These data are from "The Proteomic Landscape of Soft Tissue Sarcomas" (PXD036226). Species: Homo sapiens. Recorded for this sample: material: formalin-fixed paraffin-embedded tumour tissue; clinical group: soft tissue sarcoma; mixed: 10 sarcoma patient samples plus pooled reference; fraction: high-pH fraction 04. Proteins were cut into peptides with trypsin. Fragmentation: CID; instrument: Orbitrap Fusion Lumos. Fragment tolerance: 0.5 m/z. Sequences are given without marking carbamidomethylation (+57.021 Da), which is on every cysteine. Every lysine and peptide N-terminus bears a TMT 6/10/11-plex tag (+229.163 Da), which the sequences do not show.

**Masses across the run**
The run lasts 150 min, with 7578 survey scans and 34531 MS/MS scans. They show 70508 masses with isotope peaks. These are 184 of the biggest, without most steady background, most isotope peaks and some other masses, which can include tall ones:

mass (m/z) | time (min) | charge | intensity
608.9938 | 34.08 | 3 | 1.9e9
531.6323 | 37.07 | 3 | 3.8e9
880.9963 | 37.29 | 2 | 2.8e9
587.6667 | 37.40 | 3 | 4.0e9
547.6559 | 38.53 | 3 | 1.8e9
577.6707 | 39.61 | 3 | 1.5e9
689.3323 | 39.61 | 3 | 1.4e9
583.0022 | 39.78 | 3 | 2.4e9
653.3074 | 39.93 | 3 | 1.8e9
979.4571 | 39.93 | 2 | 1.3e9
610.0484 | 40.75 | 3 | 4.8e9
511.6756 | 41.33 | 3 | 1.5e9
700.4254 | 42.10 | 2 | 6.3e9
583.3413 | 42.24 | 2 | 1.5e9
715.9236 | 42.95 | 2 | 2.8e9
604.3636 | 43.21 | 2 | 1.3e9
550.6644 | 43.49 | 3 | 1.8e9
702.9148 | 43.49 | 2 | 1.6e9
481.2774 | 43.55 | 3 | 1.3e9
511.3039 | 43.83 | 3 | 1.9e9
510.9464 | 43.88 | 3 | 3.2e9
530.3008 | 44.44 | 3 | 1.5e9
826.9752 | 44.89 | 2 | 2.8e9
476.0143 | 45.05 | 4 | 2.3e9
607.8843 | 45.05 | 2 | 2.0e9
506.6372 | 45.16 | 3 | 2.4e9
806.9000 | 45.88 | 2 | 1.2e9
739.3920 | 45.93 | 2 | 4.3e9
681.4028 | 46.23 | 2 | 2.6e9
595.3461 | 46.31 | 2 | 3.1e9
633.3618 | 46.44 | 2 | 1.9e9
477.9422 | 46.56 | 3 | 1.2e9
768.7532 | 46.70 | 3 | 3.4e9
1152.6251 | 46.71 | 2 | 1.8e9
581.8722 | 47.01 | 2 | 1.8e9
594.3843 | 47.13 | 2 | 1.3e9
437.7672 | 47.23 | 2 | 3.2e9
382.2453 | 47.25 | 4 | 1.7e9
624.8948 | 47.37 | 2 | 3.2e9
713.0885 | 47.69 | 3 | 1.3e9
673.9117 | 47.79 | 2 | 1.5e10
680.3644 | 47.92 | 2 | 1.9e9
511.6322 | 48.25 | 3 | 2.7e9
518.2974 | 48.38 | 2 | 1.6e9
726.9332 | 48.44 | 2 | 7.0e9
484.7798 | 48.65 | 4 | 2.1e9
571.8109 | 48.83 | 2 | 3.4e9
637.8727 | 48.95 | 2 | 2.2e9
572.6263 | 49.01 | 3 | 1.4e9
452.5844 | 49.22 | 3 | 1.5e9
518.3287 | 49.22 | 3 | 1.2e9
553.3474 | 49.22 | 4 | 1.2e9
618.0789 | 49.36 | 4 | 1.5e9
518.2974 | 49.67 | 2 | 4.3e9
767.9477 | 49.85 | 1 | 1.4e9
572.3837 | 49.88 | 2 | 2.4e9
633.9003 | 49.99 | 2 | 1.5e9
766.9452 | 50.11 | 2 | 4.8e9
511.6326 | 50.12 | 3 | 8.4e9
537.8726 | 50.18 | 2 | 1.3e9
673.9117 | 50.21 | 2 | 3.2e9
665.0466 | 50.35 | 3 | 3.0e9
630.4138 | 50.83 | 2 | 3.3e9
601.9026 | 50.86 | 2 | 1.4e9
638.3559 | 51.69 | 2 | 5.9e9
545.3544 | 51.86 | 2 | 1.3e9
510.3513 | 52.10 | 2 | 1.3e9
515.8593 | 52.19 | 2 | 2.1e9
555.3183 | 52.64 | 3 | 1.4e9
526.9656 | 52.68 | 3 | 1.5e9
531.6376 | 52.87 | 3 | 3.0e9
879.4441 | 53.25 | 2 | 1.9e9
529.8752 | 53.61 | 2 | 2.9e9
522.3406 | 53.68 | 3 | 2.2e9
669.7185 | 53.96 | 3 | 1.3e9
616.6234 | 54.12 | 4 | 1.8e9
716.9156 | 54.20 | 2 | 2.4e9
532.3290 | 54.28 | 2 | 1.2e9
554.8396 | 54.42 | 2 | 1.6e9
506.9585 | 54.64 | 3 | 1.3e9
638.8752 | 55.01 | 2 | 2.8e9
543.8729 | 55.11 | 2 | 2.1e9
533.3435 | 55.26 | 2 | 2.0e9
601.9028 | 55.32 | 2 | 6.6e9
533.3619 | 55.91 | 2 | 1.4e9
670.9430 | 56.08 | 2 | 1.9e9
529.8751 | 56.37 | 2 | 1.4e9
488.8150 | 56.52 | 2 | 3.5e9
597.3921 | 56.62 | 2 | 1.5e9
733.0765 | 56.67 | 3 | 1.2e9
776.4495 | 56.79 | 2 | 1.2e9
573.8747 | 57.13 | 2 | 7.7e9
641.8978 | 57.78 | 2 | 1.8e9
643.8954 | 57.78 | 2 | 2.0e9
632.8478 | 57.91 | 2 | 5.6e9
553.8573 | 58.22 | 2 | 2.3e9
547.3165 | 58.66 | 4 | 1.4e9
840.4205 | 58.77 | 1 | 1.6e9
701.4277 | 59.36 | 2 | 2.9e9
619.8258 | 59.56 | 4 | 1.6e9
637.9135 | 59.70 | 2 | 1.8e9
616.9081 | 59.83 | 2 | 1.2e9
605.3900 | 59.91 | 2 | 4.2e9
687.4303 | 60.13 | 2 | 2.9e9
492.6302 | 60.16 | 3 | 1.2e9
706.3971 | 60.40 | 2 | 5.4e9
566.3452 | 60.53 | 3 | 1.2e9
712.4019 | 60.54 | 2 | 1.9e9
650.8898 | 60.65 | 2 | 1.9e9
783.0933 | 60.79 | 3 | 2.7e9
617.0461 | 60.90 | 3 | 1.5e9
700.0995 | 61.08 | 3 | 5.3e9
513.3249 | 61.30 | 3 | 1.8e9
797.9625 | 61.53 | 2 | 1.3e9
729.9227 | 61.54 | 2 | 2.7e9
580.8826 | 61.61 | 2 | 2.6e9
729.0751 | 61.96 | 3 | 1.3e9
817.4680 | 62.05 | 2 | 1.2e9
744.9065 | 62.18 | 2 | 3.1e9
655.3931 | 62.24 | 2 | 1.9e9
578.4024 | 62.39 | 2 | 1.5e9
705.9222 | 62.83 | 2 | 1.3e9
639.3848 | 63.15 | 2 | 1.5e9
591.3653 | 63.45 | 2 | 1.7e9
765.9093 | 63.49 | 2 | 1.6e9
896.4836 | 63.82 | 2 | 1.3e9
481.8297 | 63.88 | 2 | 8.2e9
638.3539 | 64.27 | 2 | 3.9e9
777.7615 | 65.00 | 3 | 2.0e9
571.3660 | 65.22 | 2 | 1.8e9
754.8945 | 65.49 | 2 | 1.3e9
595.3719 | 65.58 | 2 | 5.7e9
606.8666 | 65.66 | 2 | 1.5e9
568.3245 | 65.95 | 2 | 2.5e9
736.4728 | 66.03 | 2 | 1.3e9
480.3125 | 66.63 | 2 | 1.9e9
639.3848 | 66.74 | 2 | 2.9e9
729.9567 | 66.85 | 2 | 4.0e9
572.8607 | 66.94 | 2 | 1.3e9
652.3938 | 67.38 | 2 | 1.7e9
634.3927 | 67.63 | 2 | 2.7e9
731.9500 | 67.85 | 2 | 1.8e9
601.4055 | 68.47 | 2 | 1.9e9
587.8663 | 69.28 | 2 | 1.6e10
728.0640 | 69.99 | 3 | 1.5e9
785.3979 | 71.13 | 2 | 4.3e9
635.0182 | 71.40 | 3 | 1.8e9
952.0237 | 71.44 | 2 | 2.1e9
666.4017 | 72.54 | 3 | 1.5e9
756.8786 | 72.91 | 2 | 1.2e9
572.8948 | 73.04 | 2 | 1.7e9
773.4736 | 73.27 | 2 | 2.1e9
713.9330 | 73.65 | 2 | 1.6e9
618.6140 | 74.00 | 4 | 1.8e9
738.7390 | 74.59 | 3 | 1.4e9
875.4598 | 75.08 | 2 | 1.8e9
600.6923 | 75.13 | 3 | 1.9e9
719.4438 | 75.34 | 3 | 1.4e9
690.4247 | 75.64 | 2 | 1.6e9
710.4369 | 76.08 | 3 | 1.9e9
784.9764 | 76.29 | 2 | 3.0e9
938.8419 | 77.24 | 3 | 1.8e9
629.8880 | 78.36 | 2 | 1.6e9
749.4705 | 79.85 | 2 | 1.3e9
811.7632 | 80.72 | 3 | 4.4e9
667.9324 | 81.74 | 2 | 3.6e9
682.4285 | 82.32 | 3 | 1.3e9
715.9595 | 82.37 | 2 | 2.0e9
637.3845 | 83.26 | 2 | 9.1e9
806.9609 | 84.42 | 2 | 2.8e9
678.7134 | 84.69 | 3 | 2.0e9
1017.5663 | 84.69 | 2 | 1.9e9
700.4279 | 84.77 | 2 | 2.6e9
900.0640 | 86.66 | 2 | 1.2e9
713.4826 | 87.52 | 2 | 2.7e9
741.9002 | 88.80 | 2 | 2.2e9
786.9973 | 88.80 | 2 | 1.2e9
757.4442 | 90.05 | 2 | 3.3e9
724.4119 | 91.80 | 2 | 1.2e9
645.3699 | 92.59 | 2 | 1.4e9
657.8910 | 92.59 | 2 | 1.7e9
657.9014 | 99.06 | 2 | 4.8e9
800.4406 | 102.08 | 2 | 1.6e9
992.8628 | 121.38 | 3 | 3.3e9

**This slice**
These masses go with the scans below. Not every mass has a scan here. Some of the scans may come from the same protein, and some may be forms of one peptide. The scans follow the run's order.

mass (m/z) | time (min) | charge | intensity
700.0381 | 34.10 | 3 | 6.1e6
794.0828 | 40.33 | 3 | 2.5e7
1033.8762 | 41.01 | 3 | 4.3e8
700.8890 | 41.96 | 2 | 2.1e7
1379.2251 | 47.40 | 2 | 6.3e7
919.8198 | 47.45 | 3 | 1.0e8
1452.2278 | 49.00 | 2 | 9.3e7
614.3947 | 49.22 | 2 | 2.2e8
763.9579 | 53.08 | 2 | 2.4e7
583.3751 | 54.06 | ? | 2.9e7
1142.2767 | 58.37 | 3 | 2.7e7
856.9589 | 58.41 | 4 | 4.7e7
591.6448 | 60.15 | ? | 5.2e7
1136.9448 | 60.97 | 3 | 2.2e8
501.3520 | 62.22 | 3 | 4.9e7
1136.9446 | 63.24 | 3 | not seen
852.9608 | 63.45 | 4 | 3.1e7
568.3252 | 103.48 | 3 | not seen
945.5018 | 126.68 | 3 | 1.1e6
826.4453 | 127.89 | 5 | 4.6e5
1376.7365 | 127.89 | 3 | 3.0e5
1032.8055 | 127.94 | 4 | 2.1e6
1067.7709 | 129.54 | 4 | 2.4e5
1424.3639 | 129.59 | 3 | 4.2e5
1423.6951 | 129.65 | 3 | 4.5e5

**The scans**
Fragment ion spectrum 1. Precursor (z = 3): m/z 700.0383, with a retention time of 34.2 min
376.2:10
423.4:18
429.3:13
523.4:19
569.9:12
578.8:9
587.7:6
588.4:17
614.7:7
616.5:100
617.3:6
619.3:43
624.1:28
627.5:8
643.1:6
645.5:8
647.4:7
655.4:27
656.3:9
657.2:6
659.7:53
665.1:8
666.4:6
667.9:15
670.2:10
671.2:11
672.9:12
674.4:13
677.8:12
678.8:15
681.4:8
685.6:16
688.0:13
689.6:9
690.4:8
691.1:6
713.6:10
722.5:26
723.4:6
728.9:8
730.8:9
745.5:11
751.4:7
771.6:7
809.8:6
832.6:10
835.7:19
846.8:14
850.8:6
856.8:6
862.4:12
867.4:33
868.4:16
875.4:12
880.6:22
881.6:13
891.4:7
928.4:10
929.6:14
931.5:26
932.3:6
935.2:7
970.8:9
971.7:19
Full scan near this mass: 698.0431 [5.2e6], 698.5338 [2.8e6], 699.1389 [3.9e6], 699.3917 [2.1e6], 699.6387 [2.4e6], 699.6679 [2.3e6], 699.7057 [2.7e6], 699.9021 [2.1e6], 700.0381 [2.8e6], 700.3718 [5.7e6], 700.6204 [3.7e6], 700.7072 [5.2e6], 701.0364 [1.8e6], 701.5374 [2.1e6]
Potential peptides:
* AQPEPDGEAETRPDK - 99%
Source protein: KN motif and ankyrin repeat domain-containing protein 3 (KANK3, Q6NY19)
Ions assigned: 376.2 y1, 423.4 y5++, 429.3 b2, 523.4 y7++, 588.4 y3, 616.5 y9++, 655.4 b4, 656.3 b4 M+1, 677.8 b11++, 722.5 y11++, 835.7 y13++, 867.4 b6, 868.4 b6 M+1

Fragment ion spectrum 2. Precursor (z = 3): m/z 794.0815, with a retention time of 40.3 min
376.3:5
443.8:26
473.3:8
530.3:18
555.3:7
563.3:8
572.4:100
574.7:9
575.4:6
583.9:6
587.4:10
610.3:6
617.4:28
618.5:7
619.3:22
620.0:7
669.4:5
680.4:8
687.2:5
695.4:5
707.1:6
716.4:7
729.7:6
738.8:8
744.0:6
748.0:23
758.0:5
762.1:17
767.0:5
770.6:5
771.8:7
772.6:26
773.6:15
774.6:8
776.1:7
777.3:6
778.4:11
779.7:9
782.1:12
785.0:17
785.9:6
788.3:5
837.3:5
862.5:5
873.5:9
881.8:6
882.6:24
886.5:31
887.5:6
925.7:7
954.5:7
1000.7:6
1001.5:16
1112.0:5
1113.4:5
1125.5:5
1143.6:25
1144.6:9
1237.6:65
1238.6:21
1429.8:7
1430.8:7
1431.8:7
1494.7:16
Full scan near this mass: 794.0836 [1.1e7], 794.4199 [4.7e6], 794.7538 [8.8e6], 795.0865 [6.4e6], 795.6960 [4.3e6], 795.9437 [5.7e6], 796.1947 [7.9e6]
Potential peptides:
* DGPP[Oxidation]GPAGNTGAP[Oxidation]GSP[Oxidation]GVSGPK - 70%
* other - 30%
Source protein: Collagen alpha-1(III) chain (COL3A1, P02461), if the peptide is right
Ions assigned: 376.3 y1, 443.8 y7++, 473.3 y2, 530.3 y3, 572.4 y10++, 574.7 b11-H2O++, 583.9 b11++, 610.3 b12-H2O++, 617.4 y4, 618.5 y4 M+1, 619.3 b12++, 669.4 b5, 695.4 b14-H2O++, 716.4 y5, 738.8 b15-H2O++, 744.0 y14++, 748.0 b15++, 772.6 y15++, 837.3 b7, 873.5 b18-H2O++, 882.6 b18++, 886.5 y7, 887.5 y7 M+1, 954.5 b20++, 1125.5 y10-H2O, 1143.6 y10, 1144.6 y10 M+1, 1237.6 b12, 1238.6 b12 M+1, 1494.7 b15

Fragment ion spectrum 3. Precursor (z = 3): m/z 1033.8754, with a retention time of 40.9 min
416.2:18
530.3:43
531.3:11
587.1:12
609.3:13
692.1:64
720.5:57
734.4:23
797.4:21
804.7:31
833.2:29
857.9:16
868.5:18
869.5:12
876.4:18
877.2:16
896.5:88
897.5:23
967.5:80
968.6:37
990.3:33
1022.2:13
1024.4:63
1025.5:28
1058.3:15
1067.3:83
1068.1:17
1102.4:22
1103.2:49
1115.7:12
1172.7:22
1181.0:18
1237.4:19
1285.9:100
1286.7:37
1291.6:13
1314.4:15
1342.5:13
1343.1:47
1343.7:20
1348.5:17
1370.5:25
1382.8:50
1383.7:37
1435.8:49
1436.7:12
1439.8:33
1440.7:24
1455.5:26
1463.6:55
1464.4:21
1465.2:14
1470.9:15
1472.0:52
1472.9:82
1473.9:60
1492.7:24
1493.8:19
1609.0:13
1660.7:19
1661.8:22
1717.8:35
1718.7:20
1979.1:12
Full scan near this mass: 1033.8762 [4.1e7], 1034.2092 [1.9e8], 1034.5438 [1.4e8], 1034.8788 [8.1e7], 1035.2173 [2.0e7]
Potential peptides:
* GEGGPP[Oxidation]GVAGPP[Oxidation]GGSGPAGPP[Oxidation]GP[Oxidation]QGVKGER - 65%
* other - 35%
Source protein: Collagen alpha-1(III) chain (COL3A1, P02461), if the peptide is right
Ions assigned: 416.2 b2, 530.3 b4, 531.3 b4 M+1, 609.3 b5-H2O, 692.1 y11++, 720.5 y12++, 797.4 b7, 804.7 y14++, 833.2 y15++, 868.5 a8, 876.4 y16++ or y27+++, 896.5 b8, 897.5 b8 M+1, 967.5 b9, 968.6 b9 M+1, 990.3 y19++, 1024.4 b10, 1025.5 b10 M+1, 1058.3 y21-H2O++, 1067.3 y21++, 1102.4 y22++, 1115.7 y8, 1172.7 y9, 1181.0 y24++, 1237.4 y25++, 1285.9 y26++, 1291.6 b13, 1314.4 y27++, 1343.1 y28++, 1370.5 b27++, 1382.8 y11, 1383.7 y11 M+1, 1435.8 b15, 1436.7 b15 M+1, 1439.8 y12, 1440.7 y12 M+1, 1463.6 b29++, 1492.7 b16, 1660.7 b18, 1661.8 b18 M+1, 1717.8 b19, 1718.7 b19 M+1, 1979.1 y19

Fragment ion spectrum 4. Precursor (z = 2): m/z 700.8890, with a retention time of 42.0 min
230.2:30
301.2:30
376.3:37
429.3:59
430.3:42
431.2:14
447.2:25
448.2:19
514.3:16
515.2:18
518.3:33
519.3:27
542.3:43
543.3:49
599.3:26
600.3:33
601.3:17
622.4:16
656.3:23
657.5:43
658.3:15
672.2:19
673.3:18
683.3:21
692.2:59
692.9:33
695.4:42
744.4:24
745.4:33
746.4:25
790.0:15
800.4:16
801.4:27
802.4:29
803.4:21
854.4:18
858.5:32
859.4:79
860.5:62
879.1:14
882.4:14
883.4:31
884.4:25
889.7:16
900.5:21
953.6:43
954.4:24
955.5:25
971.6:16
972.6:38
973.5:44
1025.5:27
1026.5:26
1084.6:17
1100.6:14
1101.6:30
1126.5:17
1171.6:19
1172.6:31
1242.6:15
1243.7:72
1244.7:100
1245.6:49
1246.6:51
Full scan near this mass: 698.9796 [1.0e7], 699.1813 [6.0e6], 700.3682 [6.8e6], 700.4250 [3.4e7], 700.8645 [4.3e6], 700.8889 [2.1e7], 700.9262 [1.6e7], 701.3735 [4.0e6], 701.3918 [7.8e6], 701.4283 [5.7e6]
Potential peptides:
* EVAAEAVPETR - 45%
* AM[Oxidation]EERYK - 10%
* other - 45%
Different peptides fit this precursor.
Source protein: KN motif and ankyrin repeat domain-containing protein 3 (KANK3, Q6NY19), if the peptide is right
Ions assigned, taking the likeliest candidate: 301.2 y5++, 600.3 b4, 672.2 y6, 692.2 prec-H2O++, 800.4 b6, 801.4 y7, 854.4 y8-H2O, 1025.5 y10-NH3

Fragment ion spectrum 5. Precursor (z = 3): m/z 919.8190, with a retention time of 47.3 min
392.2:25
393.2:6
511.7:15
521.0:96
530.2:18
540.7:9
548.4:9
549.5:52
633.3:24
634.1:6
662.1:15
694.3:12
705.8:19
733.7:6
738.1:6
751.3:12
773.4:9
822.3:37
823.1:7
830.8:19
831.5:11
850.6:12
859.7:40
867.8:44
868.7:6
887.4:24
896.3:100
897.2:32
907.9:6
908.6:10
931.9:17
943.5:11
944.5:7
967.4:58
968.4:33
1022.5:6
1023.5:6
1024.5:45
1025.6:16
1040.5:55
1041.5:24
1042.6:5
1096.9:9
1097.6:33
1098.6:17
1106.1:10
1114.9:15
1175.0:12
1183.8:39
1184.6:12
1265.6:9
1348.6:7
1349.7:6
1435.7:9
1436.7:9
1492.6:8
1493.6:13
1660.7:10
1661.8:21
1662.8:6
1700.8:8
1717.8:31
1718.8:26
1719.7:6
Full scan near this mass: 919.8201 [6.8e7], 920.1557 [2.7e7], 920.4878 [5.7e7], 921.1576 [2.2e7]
Potential peptides:
* GEGGPP[Oxidation]GVAGPP[Oxidation]GGSGPAGPP[Oxidation]GP[Oxidation]QGVK - 65%
* other - 35%
Source protein: Collagen alpha-1(III) chain (COL3A1, P02461), if the peptide is right
Ions assigned: 521.0 y8++, 530.2 b4, 549.5 y9++, 633.3 y11++, 662.1 y12++, 705.8 y13++, 733.7 y14++, 773.4 y5, 830.8 b18++, 850.6 b19-H2O++, 859.7 b19++, 867.8 y17++, 896.3 y18++ or b8, 907.9 b20++, 931.9 y19++, 943.5 y7, 944.5 y7 M+1, 967.4 b9, 968.4 b9 M+1, 1022.5 y8-H2O, 1023.5 y8-NH3, 1024.5 b10, 1025.6 b10 M+1, 1040.5 y8, 1041.5 y8 M+1, 1097.6 y9, 1098.6 y9 M+1, 1114.9 y23++, 1265.6 y11, 1348.6 b14, 1349.7 b14 M+1, 1435.7 b15, 1436.7 b15 M+1, 1492.6 b16, 1660.7 b18, 1717.8 b19, 1718.8 b19 M+1

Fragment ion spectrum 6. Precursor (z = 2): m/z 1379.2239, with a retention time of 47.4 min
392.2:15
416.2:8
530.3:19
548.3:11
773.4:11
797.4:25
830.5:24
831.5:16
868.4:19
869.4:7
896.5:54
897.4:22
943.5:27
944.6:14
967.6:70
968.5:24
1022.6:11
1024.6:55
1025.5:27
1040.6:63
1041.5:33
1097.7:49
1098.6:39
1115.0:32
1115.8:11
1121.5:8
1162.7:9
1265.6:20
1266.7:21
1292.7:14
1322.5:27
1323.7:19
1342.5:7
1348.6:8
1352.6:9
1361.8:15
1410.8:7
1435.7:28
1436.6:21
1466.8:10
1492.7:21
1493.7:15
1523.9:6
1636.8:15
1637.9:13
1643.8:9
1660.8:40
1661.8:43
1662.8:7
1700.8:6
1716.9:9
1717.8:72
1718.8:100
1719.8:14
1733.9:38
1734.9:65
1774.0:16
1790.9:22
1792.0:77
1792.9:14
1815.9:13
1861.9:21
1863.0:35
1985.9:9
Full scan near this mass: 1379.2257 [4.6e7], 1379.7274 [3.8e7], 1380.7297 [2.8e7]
Potential peptides:
* GEGGPP[Oxidation]GVAGPP[Oxidation]GGSGPAGPP[Oxidation]GP[Oxidation]QGVK - 65%
* other - 35%
Source protein: Collagen alpha-1(III) chain (COL3A1, P02461), if the peptide is right
Ions assigned: 416.2 b2, 530.3 b4, 773.4 y5, 797.4 b7, 830.5 y6, 831.5 y6 M+1, 868.4 a8, 896.5 b8, 897.4 b8 M+1, 943.5 y7, 944.6 y7 M+1, 967.6 b9, 968.5 b9 M+1, 1022.6 y8-H2O, 1024.6 b10, 1025.5 b10 M+1, 1040.6 y8, 1041.5 y8 M+1, 1097.7 y9, 1098.6 y9 M+1, 1115.0 y23++, 1121.5 b11, 1162.7 y25-H2O++, 1265.6 y11, 1348.6 b14, 1435.7 b15, 1436.6 b15 M+1, 1466.8 y14, 1492.7 b16, 1493.7 b16 M+1, 1523.9 y15, 1636.8 y16, 1637.9 y16 M+1, 1660.8 b18, 1661.8 b18 M+1, 1700.8 b19-NH3, 1716.9 y17-NH3, 1717.8 b19, 1733.9 y17, 1774.0 y18-NH3, 1790.9 y18, 1861.9 y19

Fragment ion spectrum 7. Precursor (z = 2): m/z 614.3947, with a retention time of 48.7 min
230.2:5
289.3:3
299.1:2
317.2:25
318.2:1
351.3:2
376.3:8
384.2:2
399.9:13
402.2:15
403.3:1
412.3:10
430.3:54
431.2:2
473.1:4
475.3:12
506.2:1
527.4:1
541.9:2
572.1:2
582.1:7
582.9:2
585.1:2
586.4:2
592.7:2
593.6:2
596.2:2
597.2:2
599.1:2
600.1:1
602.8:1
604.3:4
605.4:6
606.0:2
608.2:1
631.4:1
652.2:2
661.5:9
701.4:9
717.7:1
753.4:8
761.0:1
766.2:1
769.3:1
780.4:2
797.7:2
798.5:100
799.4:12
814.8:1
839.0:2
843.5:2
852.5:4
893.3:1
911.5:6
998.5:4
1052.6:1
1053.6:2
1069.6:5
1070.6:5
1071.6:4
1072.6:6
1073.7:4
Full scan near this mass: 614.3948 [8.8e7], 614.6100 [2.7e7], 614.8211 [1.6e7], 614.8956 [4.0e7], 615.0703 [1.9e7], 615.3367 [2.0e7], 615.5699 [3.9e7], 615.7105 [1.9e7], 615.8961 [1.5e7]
Potential peptides: not identified

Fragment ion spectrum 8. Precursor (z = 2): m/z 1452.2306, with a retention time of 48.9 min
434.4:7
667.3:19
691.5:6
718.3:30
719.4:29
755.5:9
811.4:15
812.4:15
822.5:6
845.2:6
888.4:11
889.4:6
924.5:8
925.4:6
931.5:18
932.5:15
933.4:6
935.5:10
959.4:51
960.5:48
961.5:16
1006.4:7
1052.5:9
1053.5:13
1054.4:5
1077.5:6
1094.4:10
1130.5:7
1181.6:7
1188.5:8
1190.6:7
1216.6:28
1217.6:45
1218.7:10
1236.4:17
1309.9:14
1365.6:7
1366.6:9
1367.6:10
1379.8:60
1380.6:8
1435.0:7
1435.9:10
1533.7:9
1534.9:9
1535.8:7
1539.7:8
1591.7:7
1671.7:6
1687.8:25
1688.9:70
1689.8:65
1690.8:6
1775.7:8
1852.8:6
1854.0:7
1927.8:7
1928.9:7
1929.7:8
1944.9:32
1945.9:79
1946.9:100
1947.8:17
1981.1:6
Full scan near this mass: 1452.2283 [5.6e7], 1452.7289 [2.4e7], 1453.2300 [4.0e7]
Potential peptides:
* GFP[Oxidation]GNP[Oxidation]GAP[Oxidation]GSPGPAGQQGAIGSP[Oxidation]GPAGPR - 35%
* other - 65%
Source protein: Collagen alpha-1(III) chain (COL3A1, P02461), if the peptide is right
Ions assigned: 434.4 b2, 667.3 y7, 718.3 b5, 811.4 y9, 888.4 b7, 889.4 b7 M+1, 924.5 y10, 925.4 y10 M+1, 931.5 a8, 959.4 b8, 1052.5 y12, 1188.5 a11, 1216.6 b11, 1365.6 y15, 1533.7 y17, 1534.9 y17 M+1, 1687.8 y19, 1927.8 y22-NH3, 1928.9 y22-NH3 M+1, 1944.9 y22

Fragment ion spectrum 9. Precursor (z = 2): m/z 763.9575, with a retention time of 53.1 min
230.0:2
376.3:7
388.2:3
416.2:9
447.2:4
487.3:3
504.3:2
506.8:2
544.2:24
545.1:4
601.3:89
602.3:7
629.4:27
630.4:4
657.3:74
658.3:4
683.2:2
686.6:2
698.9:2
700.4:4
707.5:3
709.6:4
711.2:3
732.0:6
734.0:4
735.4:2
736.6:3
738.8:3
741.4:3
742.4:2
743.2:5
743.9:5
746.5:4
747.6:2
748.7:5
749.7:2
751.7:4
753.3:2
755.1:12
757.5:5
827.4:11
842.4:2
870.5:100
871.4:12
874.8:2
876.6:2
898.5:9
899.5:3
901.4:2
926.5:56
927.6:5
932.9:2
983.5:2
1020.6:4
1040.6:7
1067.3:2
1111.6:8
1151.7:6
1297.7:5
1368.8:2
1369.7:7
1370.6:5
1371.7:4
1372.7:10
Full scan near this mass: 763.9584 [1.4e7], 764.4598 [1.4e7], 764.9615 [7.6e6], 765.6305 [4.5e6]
Potential peptides:
* GEAGIP[Oxidation]GVPGAK - 90%
Source protein: Collagen alpha-1(III) chain (COL3A1, P02461)
Ions assigned: 376.3 y1, 388.2 a2, 416.2 b2, 447.2 y2, 504.3 y3, 544.2 b4, 545.1 b4 M+1, 601.3 y4, 602.3 y4 M+1, 629.4 a5, 657.3 b5, 658.3 b5 M+1, 700.4 y5, 755.1 prec-H2O++, 757.5 y6, 827.4 b7, 870.5 y7, 871.4 y7 M+1, 898.5 a8, 926.5 b8, 927.6 b8 M+1, 1040.6 y9, 1111.6 y10, 1151.7 b11

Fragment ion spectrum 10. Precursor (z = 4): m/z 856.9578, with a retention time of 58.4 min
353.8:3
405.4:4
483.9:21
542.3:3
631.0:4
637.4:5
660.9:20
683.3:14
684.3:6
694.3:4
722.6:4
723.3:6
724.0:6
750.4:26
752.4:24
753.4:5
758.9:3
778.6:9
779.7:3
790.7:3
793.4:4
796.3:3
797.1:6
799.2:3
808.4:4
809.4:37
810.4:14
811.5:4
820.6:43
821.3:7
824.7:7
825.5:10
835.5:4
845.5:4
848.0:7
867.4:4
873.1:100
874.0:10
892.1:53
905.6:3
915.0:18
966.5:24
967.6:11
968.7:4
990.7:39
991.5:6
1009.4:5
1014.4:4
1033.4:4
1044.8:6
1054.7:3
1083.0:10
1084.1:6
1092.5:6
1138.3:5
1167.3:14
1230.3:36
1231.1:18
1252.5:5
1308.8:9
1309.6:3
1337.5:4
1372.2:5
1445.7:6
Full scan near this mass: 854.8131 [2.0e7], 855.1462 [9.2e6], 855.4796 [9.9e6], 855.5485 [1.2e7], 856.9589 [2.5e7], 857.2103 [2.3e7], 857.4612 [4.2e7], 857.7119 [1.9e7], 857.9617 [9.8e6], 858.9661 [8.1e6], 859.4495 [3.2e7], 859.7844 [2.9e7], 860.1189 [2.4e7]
Potential peptides:
* GPTGPIGP[Oxidation]P[Oxidation]GPAGQP[Oxidation]GDKGEGGAP[Oxidation]GLP[Oxidation]GIAGPR - 60%
* other - 40%
Source protein: Collagen alpha-1(III) chain (COL3A1, P02461), if the peptide is right
Ions assigned: 483.9 y10++, 542.3 b4, 660.9 y19+++, 683.3 y7, 684.3 y7 M+1, 752.4 b6, 753.4 b6 M+1, 778.6 y23+++, 796.3 y8, 808.4 b16++, 809.4 b7, 810.4 b7 M+1, 848.0 y16++, 873.1 y26+++, 892.1 y27+++, 905.6 y17++, 966.5 y10, 967.6 y10 M+1, 990.7 y19++, 1044.8 b18++, 1054.7 y20++, 1083.0 y21++, 1092.5 b10, 1167.3 y23++, 1230.3 b23++, 1308.8 y26++, 1445.7 b14

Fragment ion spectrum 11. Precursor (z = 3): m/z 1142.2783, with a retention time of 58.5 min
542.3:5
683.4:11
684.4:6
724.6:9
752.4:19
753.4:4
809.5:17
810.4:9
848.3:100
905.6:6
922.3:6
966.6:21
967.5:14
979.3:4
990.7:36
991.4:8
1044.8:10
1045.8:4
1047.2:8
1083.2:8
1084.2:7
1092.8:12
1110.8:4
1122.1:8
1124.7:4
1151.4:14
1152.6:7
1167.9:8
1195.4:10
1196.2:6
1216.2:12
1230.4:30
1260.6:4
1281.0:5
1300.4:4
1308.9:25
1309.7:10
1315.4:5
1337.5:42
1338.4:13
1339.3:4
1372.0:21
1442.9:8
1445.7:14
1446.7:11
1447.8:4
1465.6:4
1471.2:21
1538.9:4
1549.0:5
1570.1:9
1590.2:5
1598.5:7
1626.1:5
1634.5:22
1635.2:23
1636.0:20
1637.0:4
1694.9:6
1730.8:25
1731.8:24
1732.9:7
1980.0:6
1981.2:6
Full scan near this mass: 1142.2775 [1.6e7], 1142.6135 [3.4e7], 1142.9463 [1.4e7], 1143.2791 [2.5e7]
Potential peptides:
* GPTGPIGP[Oxidation]P[Oxidation]GPAGQP[Oxidation]GDKGEGGAP[Oxidation]GLP[Oxidation]GIAGPR - 65%
* other - 35%
Source protein: Collagen alpha-1(III) chain (COL3A1, P02461), if the peptide is right
Ions assigned: 542.3 b4, 683.4 y7, 684.4 y7 M+1, 752.4 b6, 753.4 b6 M+1, 809.5 b7, 810.4 b7 M+1, 848.3 y16++, 905.6 y17++, 922.3 b8, 966.6 y10, 967.5 y10 M+1, 990.7 y19++, 1044.8 b18++, 1083.2 y21++, 1151.4 y13, 1152.6 y13 M+1, 1230.4 b23++, 1260.6 b12, 1308.9 y26++, 1315.4 b25++, 1337.5 y27++ or y15, 1372.0 b26++, 1445.7 b14, 1446.7 b14 M+1, 1471.2 y30++, 1549.0 b30++, 1570.1 y32++, 1626.1 b32++, 1694.9 y16, 1730.8 b17, 1731.8 b17 M+1, 1980.0 y19

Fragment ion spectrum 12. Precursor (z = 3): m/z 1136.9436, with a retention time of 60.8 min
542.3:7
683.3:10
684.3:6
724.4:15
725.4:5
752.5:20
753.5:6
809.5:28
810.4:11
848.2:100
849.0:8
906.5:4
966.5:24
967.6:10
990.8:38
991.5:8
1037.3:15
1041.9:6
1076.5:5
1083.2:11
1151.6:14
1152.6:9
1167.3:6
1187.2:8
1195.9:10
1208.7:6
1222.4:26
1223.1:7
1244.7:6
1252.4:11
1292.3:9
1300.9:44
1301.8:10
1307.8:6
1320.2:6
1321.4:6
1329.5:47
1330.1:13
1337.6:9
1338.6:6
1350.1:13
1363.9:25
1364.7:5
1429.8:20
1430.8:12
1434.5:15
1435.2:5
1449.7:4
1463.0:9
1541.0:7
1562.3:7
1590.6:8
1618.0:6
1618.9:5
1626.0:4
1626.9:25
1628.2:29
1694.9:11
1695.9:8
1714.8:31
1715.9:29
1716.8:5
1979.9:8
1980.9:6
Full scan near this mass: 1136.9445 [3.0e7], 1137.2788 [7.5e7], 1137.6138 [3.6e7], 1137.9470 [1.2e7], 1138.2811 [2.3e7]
Potential peptides:
* GPTGPIGPP[Oxidation]GPAGQP[Oxidation]GDKGEGGAP[Oxidation]GLP[Oxidation]GIAGPR - 70%
* other - 30%
Source protein: Collagen alpha-1(III) chain (COL3A1, P02461), if the peptide is right
Ions assigned: 542.3 b4, 683.3 y7, 684.3 y7 M+1, 724.4 a6, 752.5 b6, 753.5 b6 M+1, 809.5 b7, 810.4 b7 M+1, 848.2 y16++, 906.5 b8, 966.5 y10, 967.6 y10 M+1, 990.8 y19++, 991.5 a9, 1083.2 y21++, 1151.6 y13, 1152.6 y13 M+1, 1167.3 y23++, 1195.9 y24++, 1222.4 b23++, 1244.7 b12, 1252.4 y25++, 1300.9 y26++, 1320.2 y27-H2O++, 1329.5 y27++, 1337.6 y15, 1338.6 y15 M+1, 1363.9 b26++, 1429.8 b14, 1430.8 b14 M+1, 1434.5 y29++, 1463.0 y30++, 1541.0 b30++, 1618.0 b32++, 1694.9 y16, 1695.9 y16 M+1, 1714.8 b17, 1715.9 b17 M+1, 1979.9 y19, 1980.9 y19 M+1

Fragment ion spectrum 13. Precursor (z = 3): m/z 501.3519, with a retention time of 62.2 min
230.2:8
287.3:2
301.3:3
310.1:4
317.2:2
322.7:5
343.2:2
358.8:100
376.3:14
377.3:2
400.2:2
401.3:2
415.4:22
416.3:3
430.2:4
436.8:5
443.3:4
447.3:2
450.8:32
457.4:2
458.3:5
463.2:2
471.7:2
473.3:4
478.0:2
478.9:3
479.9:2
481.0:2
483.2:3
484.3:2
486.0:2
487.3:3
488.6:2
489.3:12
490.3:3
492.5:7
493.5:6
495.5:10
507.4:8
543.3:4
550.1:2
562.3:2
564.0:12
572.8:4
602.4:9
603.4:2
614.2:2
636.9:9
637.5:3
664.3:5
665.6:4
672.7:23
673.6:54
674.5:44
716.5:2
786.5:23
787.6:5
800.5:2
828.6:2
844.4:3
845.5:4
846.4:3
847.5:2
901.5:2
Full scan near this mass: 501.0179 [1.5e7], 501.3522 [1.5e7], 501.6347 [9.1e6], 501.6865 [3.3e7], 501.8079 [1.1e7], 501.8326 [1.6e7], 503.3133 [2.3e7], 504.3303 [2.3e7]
Potential peptides:
* EKIALLK - 75%
* EKAIILK - 10%
* other - 15%
Different peptides fit this precursor.
Ions assigned, taking the likeliest candidate: 358.8 b2++, 376.3 y1, 377.3 y1 M+1, 415.4 b3++, 450.8 b4++, 489.3 y2, 490.3 y2 M+1, 495.5 prec-H2O+++, 507.4 b5++, 564.0 b6++, 602.4 y3, 603.4 y3 M+1, 673.6 y4, 786.5 y5, 787.6 y5 M+1

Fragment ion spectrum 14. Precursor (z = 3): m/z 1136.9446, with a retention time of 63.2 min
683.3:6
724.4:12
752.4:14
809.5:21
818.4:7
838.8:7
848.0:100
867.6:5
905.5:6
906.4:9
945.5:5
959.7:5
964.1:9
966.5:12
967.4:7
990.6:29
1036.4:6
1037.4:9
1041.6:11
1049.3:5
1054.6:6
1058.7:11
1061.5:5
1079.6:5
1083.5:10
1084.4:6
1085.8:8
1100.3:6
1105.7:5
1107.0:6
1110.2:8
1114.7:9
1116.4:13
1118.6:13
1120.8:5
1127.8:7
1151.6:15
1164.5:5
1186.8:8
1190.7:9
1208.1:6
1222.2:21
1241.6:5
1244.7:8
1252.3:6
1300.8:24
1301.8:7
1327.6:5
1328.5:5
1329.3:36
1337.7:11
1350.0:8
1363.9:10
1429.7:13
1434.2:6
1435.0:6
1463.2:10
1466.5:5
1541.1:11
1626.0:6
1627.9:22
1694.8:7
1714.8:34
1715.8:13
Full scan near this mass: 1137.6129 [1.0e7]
Potential peptides:
* GPTGPIGPP[Oxidation]GPAGQP[Oxidation]GDKGEGGAP[Oxidation]GLP[Oxidation]GIAGPR - 65%
* other - 35%
Source protein: Collagen alpha-1(III) chain (COL3A1, P02461), if the peptide is right
Ions assigned: 683.3 y7, 752.4 b6, 809.5 b7, 848.0 y16++, 905.5 y17++, 906.4 b8, 966.5 y10, 967.4 y10 M+1, 990.6 y19++, 1037.4 y11, 1041.6 y32+++, 1054.6 y20++, 1083.5 y21++, 1118.6 y22++, 1151.6 y13, 1186.8 b22++ or y24-H2O++, 1222.2 b23++, 1244.7 b12, 1252.3 y25++, 1300.8 y26++, 1329.3 y27++, 1337.7 y15, 1363.9 b26++, 1429.7 b14, 1434.2 y29++, 1463.2 y30++, 1541.1 b30++, 1694.8 y16, 1714.8 b17, 1715.8 b17 M+1

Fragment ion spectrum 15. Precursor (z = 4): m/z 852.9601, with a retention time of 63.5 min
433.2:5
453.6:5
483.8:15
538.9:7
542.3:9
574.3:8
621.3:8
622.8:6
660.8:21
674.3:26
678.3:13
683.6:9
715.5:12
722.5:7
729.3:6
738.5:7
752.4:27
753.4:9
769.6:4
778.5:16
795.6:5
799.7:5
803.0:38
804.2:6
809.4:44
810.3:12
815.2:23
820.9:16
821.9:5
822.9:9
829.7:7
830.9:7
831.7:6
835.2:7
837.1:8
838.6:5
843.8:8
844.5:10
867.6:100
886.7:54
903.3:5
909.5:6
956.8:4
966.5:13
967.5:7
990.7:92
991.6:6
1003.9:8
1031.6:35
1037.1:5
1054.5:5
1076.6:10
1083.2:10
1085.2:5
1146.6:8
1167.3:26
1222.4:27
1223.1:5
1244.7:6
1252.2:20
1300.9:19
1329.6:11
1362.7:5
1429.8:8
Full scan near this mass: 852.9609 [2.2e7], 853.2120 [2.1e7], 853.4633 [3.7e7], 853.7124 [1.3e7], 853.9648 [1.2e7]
Potential peptides:
* GPTGPIGPP[Oxidation]GPAGQP[Oxidation]GDKGEGGAP[Oxidation]GLP[Oxidation]GIAGPR - 35%
* other - 65%
Source protein: Collagen alpha-1(III) chain (COL3A1, P02461), if the peptide is right
Ions assigned: 483.8 y10++, 542.3 b4, 621.3 b5-H2O, 660.8 y19+++, 683.6 y7, 715.5 b14++, 722.5 y21+++, 752.4 b6, 753.4 b6 M+1, 778.5 y8-H2O or y23+++, 809.4 b7, 810.3 b7 M+1, 867.6 y26+++, 886.7 y27+++, 966.5 y10, 967.5 y10 M+1, 990.7 y19++, 1054.5 y20++, 1076.6 b10, 1083.2 y21++, 1167.3 y23++, 1222.4 b23++, 1244.7 b12, 1252.2 y25++, 1300.9 y26++, 1329.6 y27++, 1429.8 b14

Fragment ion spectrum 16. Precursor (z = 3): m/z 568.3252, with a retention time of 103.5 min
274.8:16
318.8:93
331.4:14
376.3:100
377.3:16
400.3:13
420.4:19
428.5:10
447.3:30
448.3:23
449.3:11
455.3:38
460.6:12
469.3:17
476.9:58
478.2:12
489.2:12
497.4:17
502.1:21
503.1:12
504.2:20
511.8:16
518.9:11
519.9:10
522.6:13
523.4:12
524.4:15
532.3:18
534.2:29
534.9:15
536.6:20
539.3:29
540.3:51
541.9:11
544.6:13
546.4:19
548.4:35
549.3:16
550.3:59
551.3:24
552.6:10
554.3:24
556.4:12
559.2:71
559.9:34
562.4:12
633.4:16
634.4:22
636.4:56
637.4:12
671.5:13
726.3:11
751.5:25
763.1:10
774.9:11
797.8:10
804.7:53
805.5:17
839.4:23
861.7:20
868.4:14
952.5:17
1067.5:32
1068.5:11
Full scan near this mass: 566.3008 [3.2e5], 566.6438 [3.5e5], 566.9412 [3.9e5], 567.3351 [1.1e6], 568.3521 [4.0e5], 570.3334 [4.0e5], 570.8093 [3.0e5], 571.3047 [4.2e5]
Potential peptides:
* FSDFLLDPYK - 99%
Source protein: Tyrosine-protein kinase BAZ1B (BAZ1B, Q9UIG0)
Ions assigned: 318.8 y3++, 376.3 y1, 420.4 b5++, 476.9 b6++, 534.2 b7++, 539.3 y2, 636.4 y3, 637.4 y3 M+1, 726.3 b4, 751.5 y4, 839.4 b5, 952.5 b6, 1067.5 b7, 1068.5 b7 M+1

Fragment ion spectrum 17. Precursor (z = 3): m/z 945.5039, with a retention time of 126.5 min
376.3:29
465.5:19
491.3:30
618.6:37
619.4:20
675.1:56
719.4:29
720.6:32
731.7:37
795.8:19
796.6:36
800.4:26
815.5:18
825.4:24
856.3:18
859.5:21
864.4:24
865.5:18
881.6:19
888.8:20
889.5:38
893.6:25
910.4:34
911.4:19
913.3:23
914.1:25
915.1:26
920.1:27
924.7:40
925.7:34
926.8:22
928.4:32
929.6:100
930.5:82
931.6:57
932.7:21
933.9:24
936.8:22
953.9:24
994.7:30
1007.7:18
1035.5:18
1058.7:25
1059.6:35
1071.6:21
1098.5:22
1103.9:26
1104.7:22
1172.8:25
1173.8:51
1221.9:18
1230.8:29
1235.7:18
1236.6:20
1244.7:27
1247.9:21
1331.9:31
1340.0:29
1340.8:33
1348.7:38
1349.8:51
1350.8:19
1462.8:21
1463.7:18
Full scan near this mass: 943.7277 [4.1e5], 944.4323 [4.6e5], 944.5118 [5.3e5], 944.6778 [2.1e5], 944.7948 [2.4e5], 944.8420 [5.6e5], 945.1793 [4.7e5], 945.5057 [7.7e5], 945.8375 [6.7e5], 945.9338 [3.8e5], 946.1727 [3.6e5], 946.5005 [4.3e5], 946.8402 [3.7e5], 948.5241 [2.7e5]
Potential peptides:
* VGEYWWNAILEGEEPIDIDK - 90%
Source protein: NudC domain-containing protein 3 (NUDCD3, Q8IVD9)
Ions assigned: 376.3 y1, 465.5 y6++, 491.3 y2, 719.4 y4, 731.7 b10++, 800.4 y12++, 815.5 y5-NH3 or b12-H2O++, 864.4 b5, 888.8 b13++, 929.6 y6, 1058.7 b16++ or y7, 1172.8 b18++, 1235.7 b8, 1244.7 y9, 1348.7 b9

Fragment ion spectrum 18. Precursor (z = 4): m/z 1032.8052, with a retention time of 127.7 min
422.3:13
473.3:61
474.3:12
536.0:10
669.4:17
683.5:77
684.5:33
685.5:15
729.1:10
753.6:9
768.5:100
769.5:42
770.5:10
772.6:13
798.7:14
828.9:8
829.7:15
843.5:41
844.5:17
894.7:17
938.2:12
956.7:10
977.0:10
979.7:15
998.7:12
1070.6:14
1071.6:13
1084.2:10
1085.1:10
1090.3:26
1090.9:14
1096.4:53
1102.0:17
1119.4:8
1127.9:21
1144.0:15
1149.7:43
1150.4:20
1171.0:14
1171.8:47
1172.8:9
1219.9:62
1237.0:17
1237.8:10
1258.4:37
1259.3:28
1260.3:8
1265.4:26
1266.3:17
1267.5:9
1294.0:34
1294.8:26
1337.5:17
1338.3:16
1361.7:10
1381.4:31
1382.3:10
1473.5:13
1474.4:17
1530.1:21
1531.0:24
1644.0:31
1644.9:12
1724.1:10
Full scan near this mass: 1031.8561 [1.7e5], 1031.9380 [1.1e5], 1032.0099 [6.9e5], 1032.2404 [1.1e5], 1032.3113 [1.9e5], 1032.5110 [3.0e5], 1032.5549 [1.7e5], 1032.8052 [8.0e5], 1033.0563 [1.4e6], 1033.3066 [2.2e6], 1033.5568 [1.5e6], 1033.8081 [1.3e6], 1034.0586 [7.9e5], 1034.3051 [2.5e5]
Potential peptides:
* TVPAAVPGICFLSGGMSEEDATLNLNAINLCPLPK - 90%
Source protein: Fructose-bisphosphate aldolase B (ALDOB, P05062)
Ions assigned: 422.3 y5++, 473.3 y2, 474.3 y2 M+1, 536.0 y7++, 669.4 b5, 683.5 y4, 684.5 y4 M+1, 768.5 b6, 769.5 b6 M+1, 798.7 y12++, 843.5 y5, 844.5 y5 M+1, 894.7 b16++ or a8, 938.2 b17++, 956.7 y6, 998.7 y16++, 1070.6 y7, 1119.4 y18-NH3++, 1127.9 y18++, 1171.0 y19++, 1237.0 y20++, 1258.4 b23-H2O++, 1265.4 y21++, 1294.0 y22++, 1337.5 y23++, 1473.5 b27++, 1530.1 b28++

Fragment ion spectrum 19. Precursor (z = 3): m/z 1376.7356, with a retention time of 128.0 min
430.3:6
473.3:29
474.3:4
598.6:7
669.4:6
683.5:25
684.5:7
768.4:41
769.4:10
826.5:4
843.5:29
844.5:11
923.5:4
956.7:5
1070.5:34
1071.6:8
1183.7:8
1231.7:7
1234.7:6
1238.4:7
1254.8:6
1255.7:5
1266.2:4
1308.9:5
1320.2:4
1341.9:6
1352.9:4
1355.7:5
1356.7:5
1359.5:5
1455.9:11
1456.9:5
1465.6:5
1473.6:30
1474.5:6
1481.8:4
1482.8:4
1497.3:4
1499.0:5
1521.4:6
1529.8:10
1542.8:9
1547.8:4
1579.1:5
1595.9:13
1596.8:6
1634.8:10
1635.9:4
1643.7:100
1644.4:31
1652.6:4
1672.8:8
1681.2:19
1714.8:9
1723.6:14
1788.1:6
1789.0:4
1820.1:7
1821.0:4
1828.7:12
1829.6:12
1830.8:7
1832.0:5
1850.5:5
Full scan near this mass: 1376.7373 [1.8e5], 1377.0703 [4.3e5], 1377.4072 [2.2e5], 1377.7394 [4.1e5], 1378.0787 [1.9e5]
The same neutral mass as scan 18, at another charge and at about the same time. The peaks in common include scan 18's b6, b27++, b28++, y2, y4, y5, y6 and y7.
Potential peptides:
* TVPAAVPGICFLSGGMSEEDATLNLNAINLCPLPK - 99%
Source protein: Fructose-bisphosphate aldolase B (ALDOB, P05062)
Ions assigned: 430.3 b2, 473.3 y2, 474.3 y2 M+1, 669.4 b5, 683.5 y4, 684.5 y4 M+1, 768.4 b6, 769.4 b6 M+1, 826.5 y5-NH3, 843.5 y5, 844.5 y5 M+1, 956.7 y6, 1070.5 y7, 1071.6 y7 M+1, 1183.7 y8, 1254.8 y9, 1255.7 y9 M+1, 1455.9 b12, 1456.9 b12 M+1, 1473.6 b27++, 1481.8 y11, 1482.8 y11 M+1, 1529.8 b28++, 1542.8 b13, 1595.9 y12, 1596.8 y12 M+1, 1634.8 b30-H2O++ or b30-NH3++, 1643.7 b30++, 1681.2 y29++, 1714.8 b31-H2O++ or b31-NH3++, 1723.6 b31++, 1828.7 b33++

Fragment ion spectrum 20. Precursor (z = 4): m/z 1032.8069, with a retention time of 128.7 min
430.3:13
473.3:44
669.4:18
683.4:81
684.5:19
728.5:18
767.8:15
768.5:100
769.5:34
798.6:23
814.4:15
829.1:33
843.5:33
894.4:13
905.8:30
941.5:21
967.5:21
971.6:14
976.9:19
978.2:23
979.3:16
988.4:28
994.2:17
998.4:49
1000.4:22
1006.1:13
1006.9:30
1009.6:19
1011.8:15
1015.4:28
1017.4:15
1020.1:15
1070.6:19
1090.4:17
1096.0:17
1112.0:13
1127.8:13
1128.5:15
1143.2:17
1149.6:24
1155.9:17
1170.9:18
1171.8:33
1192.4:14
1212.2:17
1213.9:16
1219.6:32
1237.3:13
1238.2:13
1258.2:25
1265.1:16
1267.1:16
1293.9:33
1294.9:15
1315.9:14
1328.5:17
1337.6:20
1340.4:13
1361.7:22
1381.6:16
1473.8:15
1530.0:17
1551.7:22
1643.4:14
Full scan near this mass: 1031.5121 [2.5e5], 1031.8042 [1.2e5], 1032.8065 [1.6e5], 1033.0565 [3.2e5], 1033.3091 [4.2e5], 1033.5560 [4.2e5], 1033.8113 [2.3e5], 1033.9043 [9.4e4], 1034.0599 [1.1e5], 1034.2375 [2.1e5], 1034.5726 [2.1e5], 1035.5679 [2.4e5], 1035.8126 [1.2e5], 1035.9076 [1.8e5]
The same precursor as scan 18. Shared peaks include scan 18's y7, y12++, y16++, y18++, y19++, y21++, y22++ and y23++.
Potential peptides:
* TVPAAVPGICFLSGGMSEEDATLNLNAINLCPLPK - 99%
Source protein: Fructose-bisphosphate aldolase B (ALDOB, P05062)
Ions assigned: 430.3 b2, 473.3 y2, 669.4 b5, 683.4 y4, 684.5 y4 M+1, 768.5 b6, 769.5 b6 M+1, 798.6 y12++, 829.1 b15++, 843.5 y5, 905.8 y14++, 998.4 y16++, 1070.6 y7, 1127.8 y18++, 1170.9 y19++, 1258.2 b23-H2O++, 1265.1 y21++, 1267.1 b23++, 1293.9 y22++, 1337.6 y23++, 1530.0 b28++, 1643.4 b30++

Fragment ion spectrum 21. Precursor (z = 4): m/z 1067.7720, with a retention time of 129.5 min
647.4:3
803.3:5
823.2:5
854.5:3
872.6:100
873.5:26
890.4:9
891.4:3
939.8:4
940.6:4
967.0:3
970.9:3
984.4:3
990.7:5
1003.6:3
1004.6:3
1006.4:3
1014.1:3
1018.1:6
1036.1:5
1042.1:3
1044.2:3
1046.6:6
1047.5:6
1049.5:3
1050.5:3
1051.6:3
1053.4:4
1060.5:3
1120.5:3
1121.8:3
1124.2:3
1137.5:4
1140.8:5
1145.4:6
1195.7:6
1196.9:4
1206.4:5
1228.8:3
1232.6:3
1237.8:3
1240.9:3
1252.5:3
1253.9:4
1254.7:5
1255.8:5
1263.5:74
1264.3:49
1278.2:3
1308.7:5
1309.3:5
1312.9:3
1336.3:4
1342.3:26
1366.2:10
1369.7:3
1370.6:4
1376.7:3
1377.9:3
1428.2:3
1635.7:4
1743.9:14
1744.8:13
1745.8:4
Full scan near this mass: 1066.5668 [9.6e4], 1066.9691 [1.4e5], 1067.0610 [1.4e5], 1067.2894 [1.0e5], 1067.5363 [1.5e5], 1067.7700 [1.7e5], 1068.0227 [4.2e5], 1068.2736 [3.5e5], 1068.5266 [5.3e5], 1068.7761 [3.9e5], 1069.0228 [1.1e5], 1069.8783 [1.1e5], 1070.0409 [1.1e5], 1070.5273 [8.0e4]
Potential peptides:
* LFGGSSDLMDYDNVPTTVFTPLEYGCVGLSEEEAVAR - 90%
Source protein: Thioredoxin reductase 2, mitochondrial (TXNRD2, Q9NNW7)
Ions assigned: 803.3 y7, 872.6 b14++, 890.4 y8, 990.7 y18++, 1003.6 y9, 1006.4 b8, 1060.5 y10, 1137.5 b9, 1195.7 b20++, 1252.5 b10, 1263.5 y23++, 1312.9 y24++, 1369.7 y25++, 1376.7 y13, 1377.9 y13 M+1, 1743.9 b14, 1744.8 b14 M+1

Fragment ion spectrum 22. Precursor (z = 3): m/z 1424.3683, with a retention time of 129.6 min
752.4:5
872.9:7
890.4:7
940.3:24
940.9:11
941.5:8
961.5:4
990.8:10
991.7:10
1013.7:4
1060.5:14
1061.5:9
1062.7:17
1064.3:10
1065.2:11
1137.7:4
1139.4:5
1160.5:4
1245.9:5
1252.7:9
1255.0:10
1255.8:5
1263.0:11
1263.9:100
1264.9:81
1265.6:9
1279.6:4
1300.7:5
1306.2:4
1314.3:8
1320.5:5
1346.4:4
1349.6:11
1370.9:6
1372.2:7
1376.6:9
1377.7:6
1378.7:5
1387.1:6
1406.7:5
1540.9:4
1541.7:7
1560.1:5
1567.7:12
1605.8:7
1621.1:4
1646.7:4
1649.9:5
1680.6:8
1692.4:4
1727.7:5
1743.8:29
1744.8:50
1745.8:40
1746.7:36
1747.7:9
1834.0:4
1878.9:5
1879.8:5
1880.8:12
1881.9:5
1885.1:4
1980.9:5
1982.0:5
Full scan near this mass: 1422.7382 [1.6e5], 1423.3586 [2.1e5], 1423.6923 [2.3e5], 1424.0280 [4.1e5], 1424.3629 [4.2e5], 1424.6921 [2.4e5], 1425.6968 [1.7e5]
Potential peptides:
* LFGGSSDLMDYDNVPTTVFTPLEYGCVGLSEEEAVAR picked at isotope +3 - 90%
Source protein: Thioredoxin reductase 2, mitochondrial (TXNRD2, Q9NNW7)
Ions assigned: 890.4 y8, 940.3 y17++, 990.8 y18++, 1060.5 y10, 1061.5 y10 M+1, 1062.7 b18-H2O++, 1064.3 y19++, 1137.7 b9, 1252.7 b10, 1263.0 y23++, 1300.7 b22++, 1376.6 y13, 1377.7 y13 M+1, 1743.8 b14, 1878.9 y17, 1879.8 y17 M+1, 1880.8 y35-H2O++

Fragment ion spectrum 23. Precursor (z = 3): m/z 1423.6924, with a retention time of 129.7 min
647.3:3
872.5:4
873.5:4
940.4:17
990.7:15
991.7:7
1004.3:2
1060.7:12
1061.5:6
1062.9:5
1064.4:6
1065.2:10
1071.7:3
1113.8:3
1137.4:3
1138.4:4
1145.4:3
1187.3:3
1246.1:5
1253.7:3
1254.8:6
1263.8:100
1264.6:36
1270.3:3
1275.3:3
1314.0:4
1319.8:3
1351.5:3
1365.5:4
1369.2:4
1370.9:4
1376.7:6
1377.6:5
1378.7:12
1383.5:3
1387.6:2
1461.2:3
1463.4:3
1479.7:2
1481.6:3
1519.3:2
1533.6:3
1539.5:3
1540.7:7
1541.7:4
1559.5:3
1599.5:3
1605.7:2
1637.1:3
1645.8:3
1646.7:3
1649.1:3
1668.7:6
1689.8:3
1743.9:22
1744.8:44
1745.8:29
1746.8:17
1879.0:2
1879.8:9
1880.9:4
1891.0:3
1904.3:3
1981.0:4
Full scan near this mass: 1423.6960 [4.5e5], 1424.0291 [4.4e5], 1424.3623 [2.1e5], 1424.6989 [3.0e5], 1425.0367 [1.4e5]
Potential peptides:
* LFGGSSDLMDYDNVPTTVFTPLEYGCVGLSEEEAVAR picked at isotope +1 - 85%
* other - 15%
Source protein: Thioredoxin reductase 2, mitochondrial (TXNRD2, Q9NNW7)
Ions assigned: 873.5 y8-NH3, 940.4 y17++, 990.7 y18++, 1060.7 y10, 1061.5 y10 M+1, 1071.7 b18++, 1113.8 y20++, 1319.8 y12, 1376.7 y13, 1377.6 y13 M+1, 1668.7 y15, 1689.8 b29++, 1743.9 b14, 1879.0 y17

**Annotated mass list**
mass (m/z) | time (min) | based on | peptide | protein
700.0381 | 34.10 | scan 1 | AQPEPDGEAETRPDK | KANK3
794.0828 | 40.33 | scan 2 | DGPP[Oxidation]GPAGNTGAP[Oxidation]GSP[Oxidation]GVSGPK (uncertain) | COL3A1, if the peptide is right
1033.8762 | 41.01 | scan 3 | GEGGPP[Oxidation]GVAGPP[Oxidation]GGSGPAGPP[Oxidation]GP[Oxidation]QGVKGER (uncertain) | COL3A1, if the peptide is right
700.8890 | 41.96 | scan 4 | EVAAEAVPETR (only a guess) | KANK3, if the peptide is right
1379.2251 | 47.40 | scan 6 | GEGGPP[Oxidation]GVAGPP[Oxidation]GGSGPAGPP[Oxidation]GP[Oxidation]QGVK (uncertain) | COL3A1, if the peptide is right
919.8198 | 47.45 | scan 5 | GEGGPP[Oxidation]GVAGPP[Oxidation]GGSGPAGPP[Oxidation]GP[Oxidation]QGVK (uncertain) | COL3A1, if the peptide is right
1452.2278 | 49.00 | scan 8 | GFP[Oxidation]GNP[Oxidation]GAP[Oxidation]GSPGPAGQQGAIGSP[Oxidation]GPAGPR (only a guess) | COL3A1, if the peptide is right
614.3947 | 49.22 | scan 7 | unknown | -
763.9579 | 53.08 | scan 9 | GEAGIP[Oxidation]GVPGAK | COL3A1
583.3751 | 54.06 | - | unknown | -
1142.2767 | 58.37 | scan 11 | GPTGPIGP[Oxidation]P[Oxidation]GPAGQP[Oxidation]GDKGEGGAP[Oxidation]GLP[Oxidation]GIAGPR (uncertain) | COL3A1, if the peptide is right
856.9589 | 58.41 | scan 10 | GPTGPIGP[Oxidation]P[Oxidation]GPAGQP[Oxidation]GDKGEGGAP[Oxidation]GLP[Oxidation]GIAGPR (uncertain) | COL3A1, if the peptide is right
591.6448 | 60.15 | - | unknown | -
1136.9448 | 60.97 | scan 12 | GPTGPIGPP[Oxidation]GPAGQP[Oxidation]GDKGEGGAP[Oxidation]GLP[Oxidation]GIAGPR (uncertain) | COL3A1, if the peptide is right
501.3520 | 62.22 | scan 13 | EKIALLK (uncertain) | -
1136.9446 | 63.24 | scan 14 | GPTGPIGPP[Oxidation]GPAGQP[Oxidation]GDKGEGGAP[Oxidation]GLP[Oxidation]GIAGPR (uncertain) | COL3A1, if the peptide is right
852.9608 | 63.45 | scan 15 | GPTGPIGPP[Oxidation]GPAGQP[Oxidation]GDKGEGGAP[Oxidation]GLP[Oxidation]GIAGPR (only a guess) | COL3A1, if the peptide is right
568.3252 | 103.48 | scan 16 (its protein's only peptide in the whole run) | FSDFLLDPYK | BAZ1B (rests on one peptide)
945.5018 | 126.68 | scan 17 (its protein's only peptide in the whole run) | VGEYWWNAILEGEEPIDIDK | NUDCD3 (rests on one peptide)
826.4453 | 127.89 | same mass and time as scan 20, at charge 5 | TVPAAVPGICFLSGGMSEEDATLNLNAINLCPLPK | ALDOB
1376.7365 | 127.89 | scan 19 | TVPAAVPGICFLSGGMSEEDATLNLNAINLCPLPK | ALDOB
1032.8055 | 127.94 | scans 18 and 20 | TVPAAVPGICFLSGGMSEEDATLNLNAINLCPLPK | ALDOB
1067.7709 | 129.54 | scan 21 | LFGGSSDLMDYDNVPTTVFTPLEYGCVGLSEEEAVAR | TXNRD2
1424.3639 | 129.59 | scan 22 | LFGGSSDLMDYDNVPTTVFTPLEYGCVGLSEEEAVAR picked at isotope +3 | TXNRD2
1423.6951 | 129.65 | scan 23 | LFGGSSDLMDYDNVPTTVFTPLEYGCVGLSEEEAVAR picked at isotope +1 | TXNRD2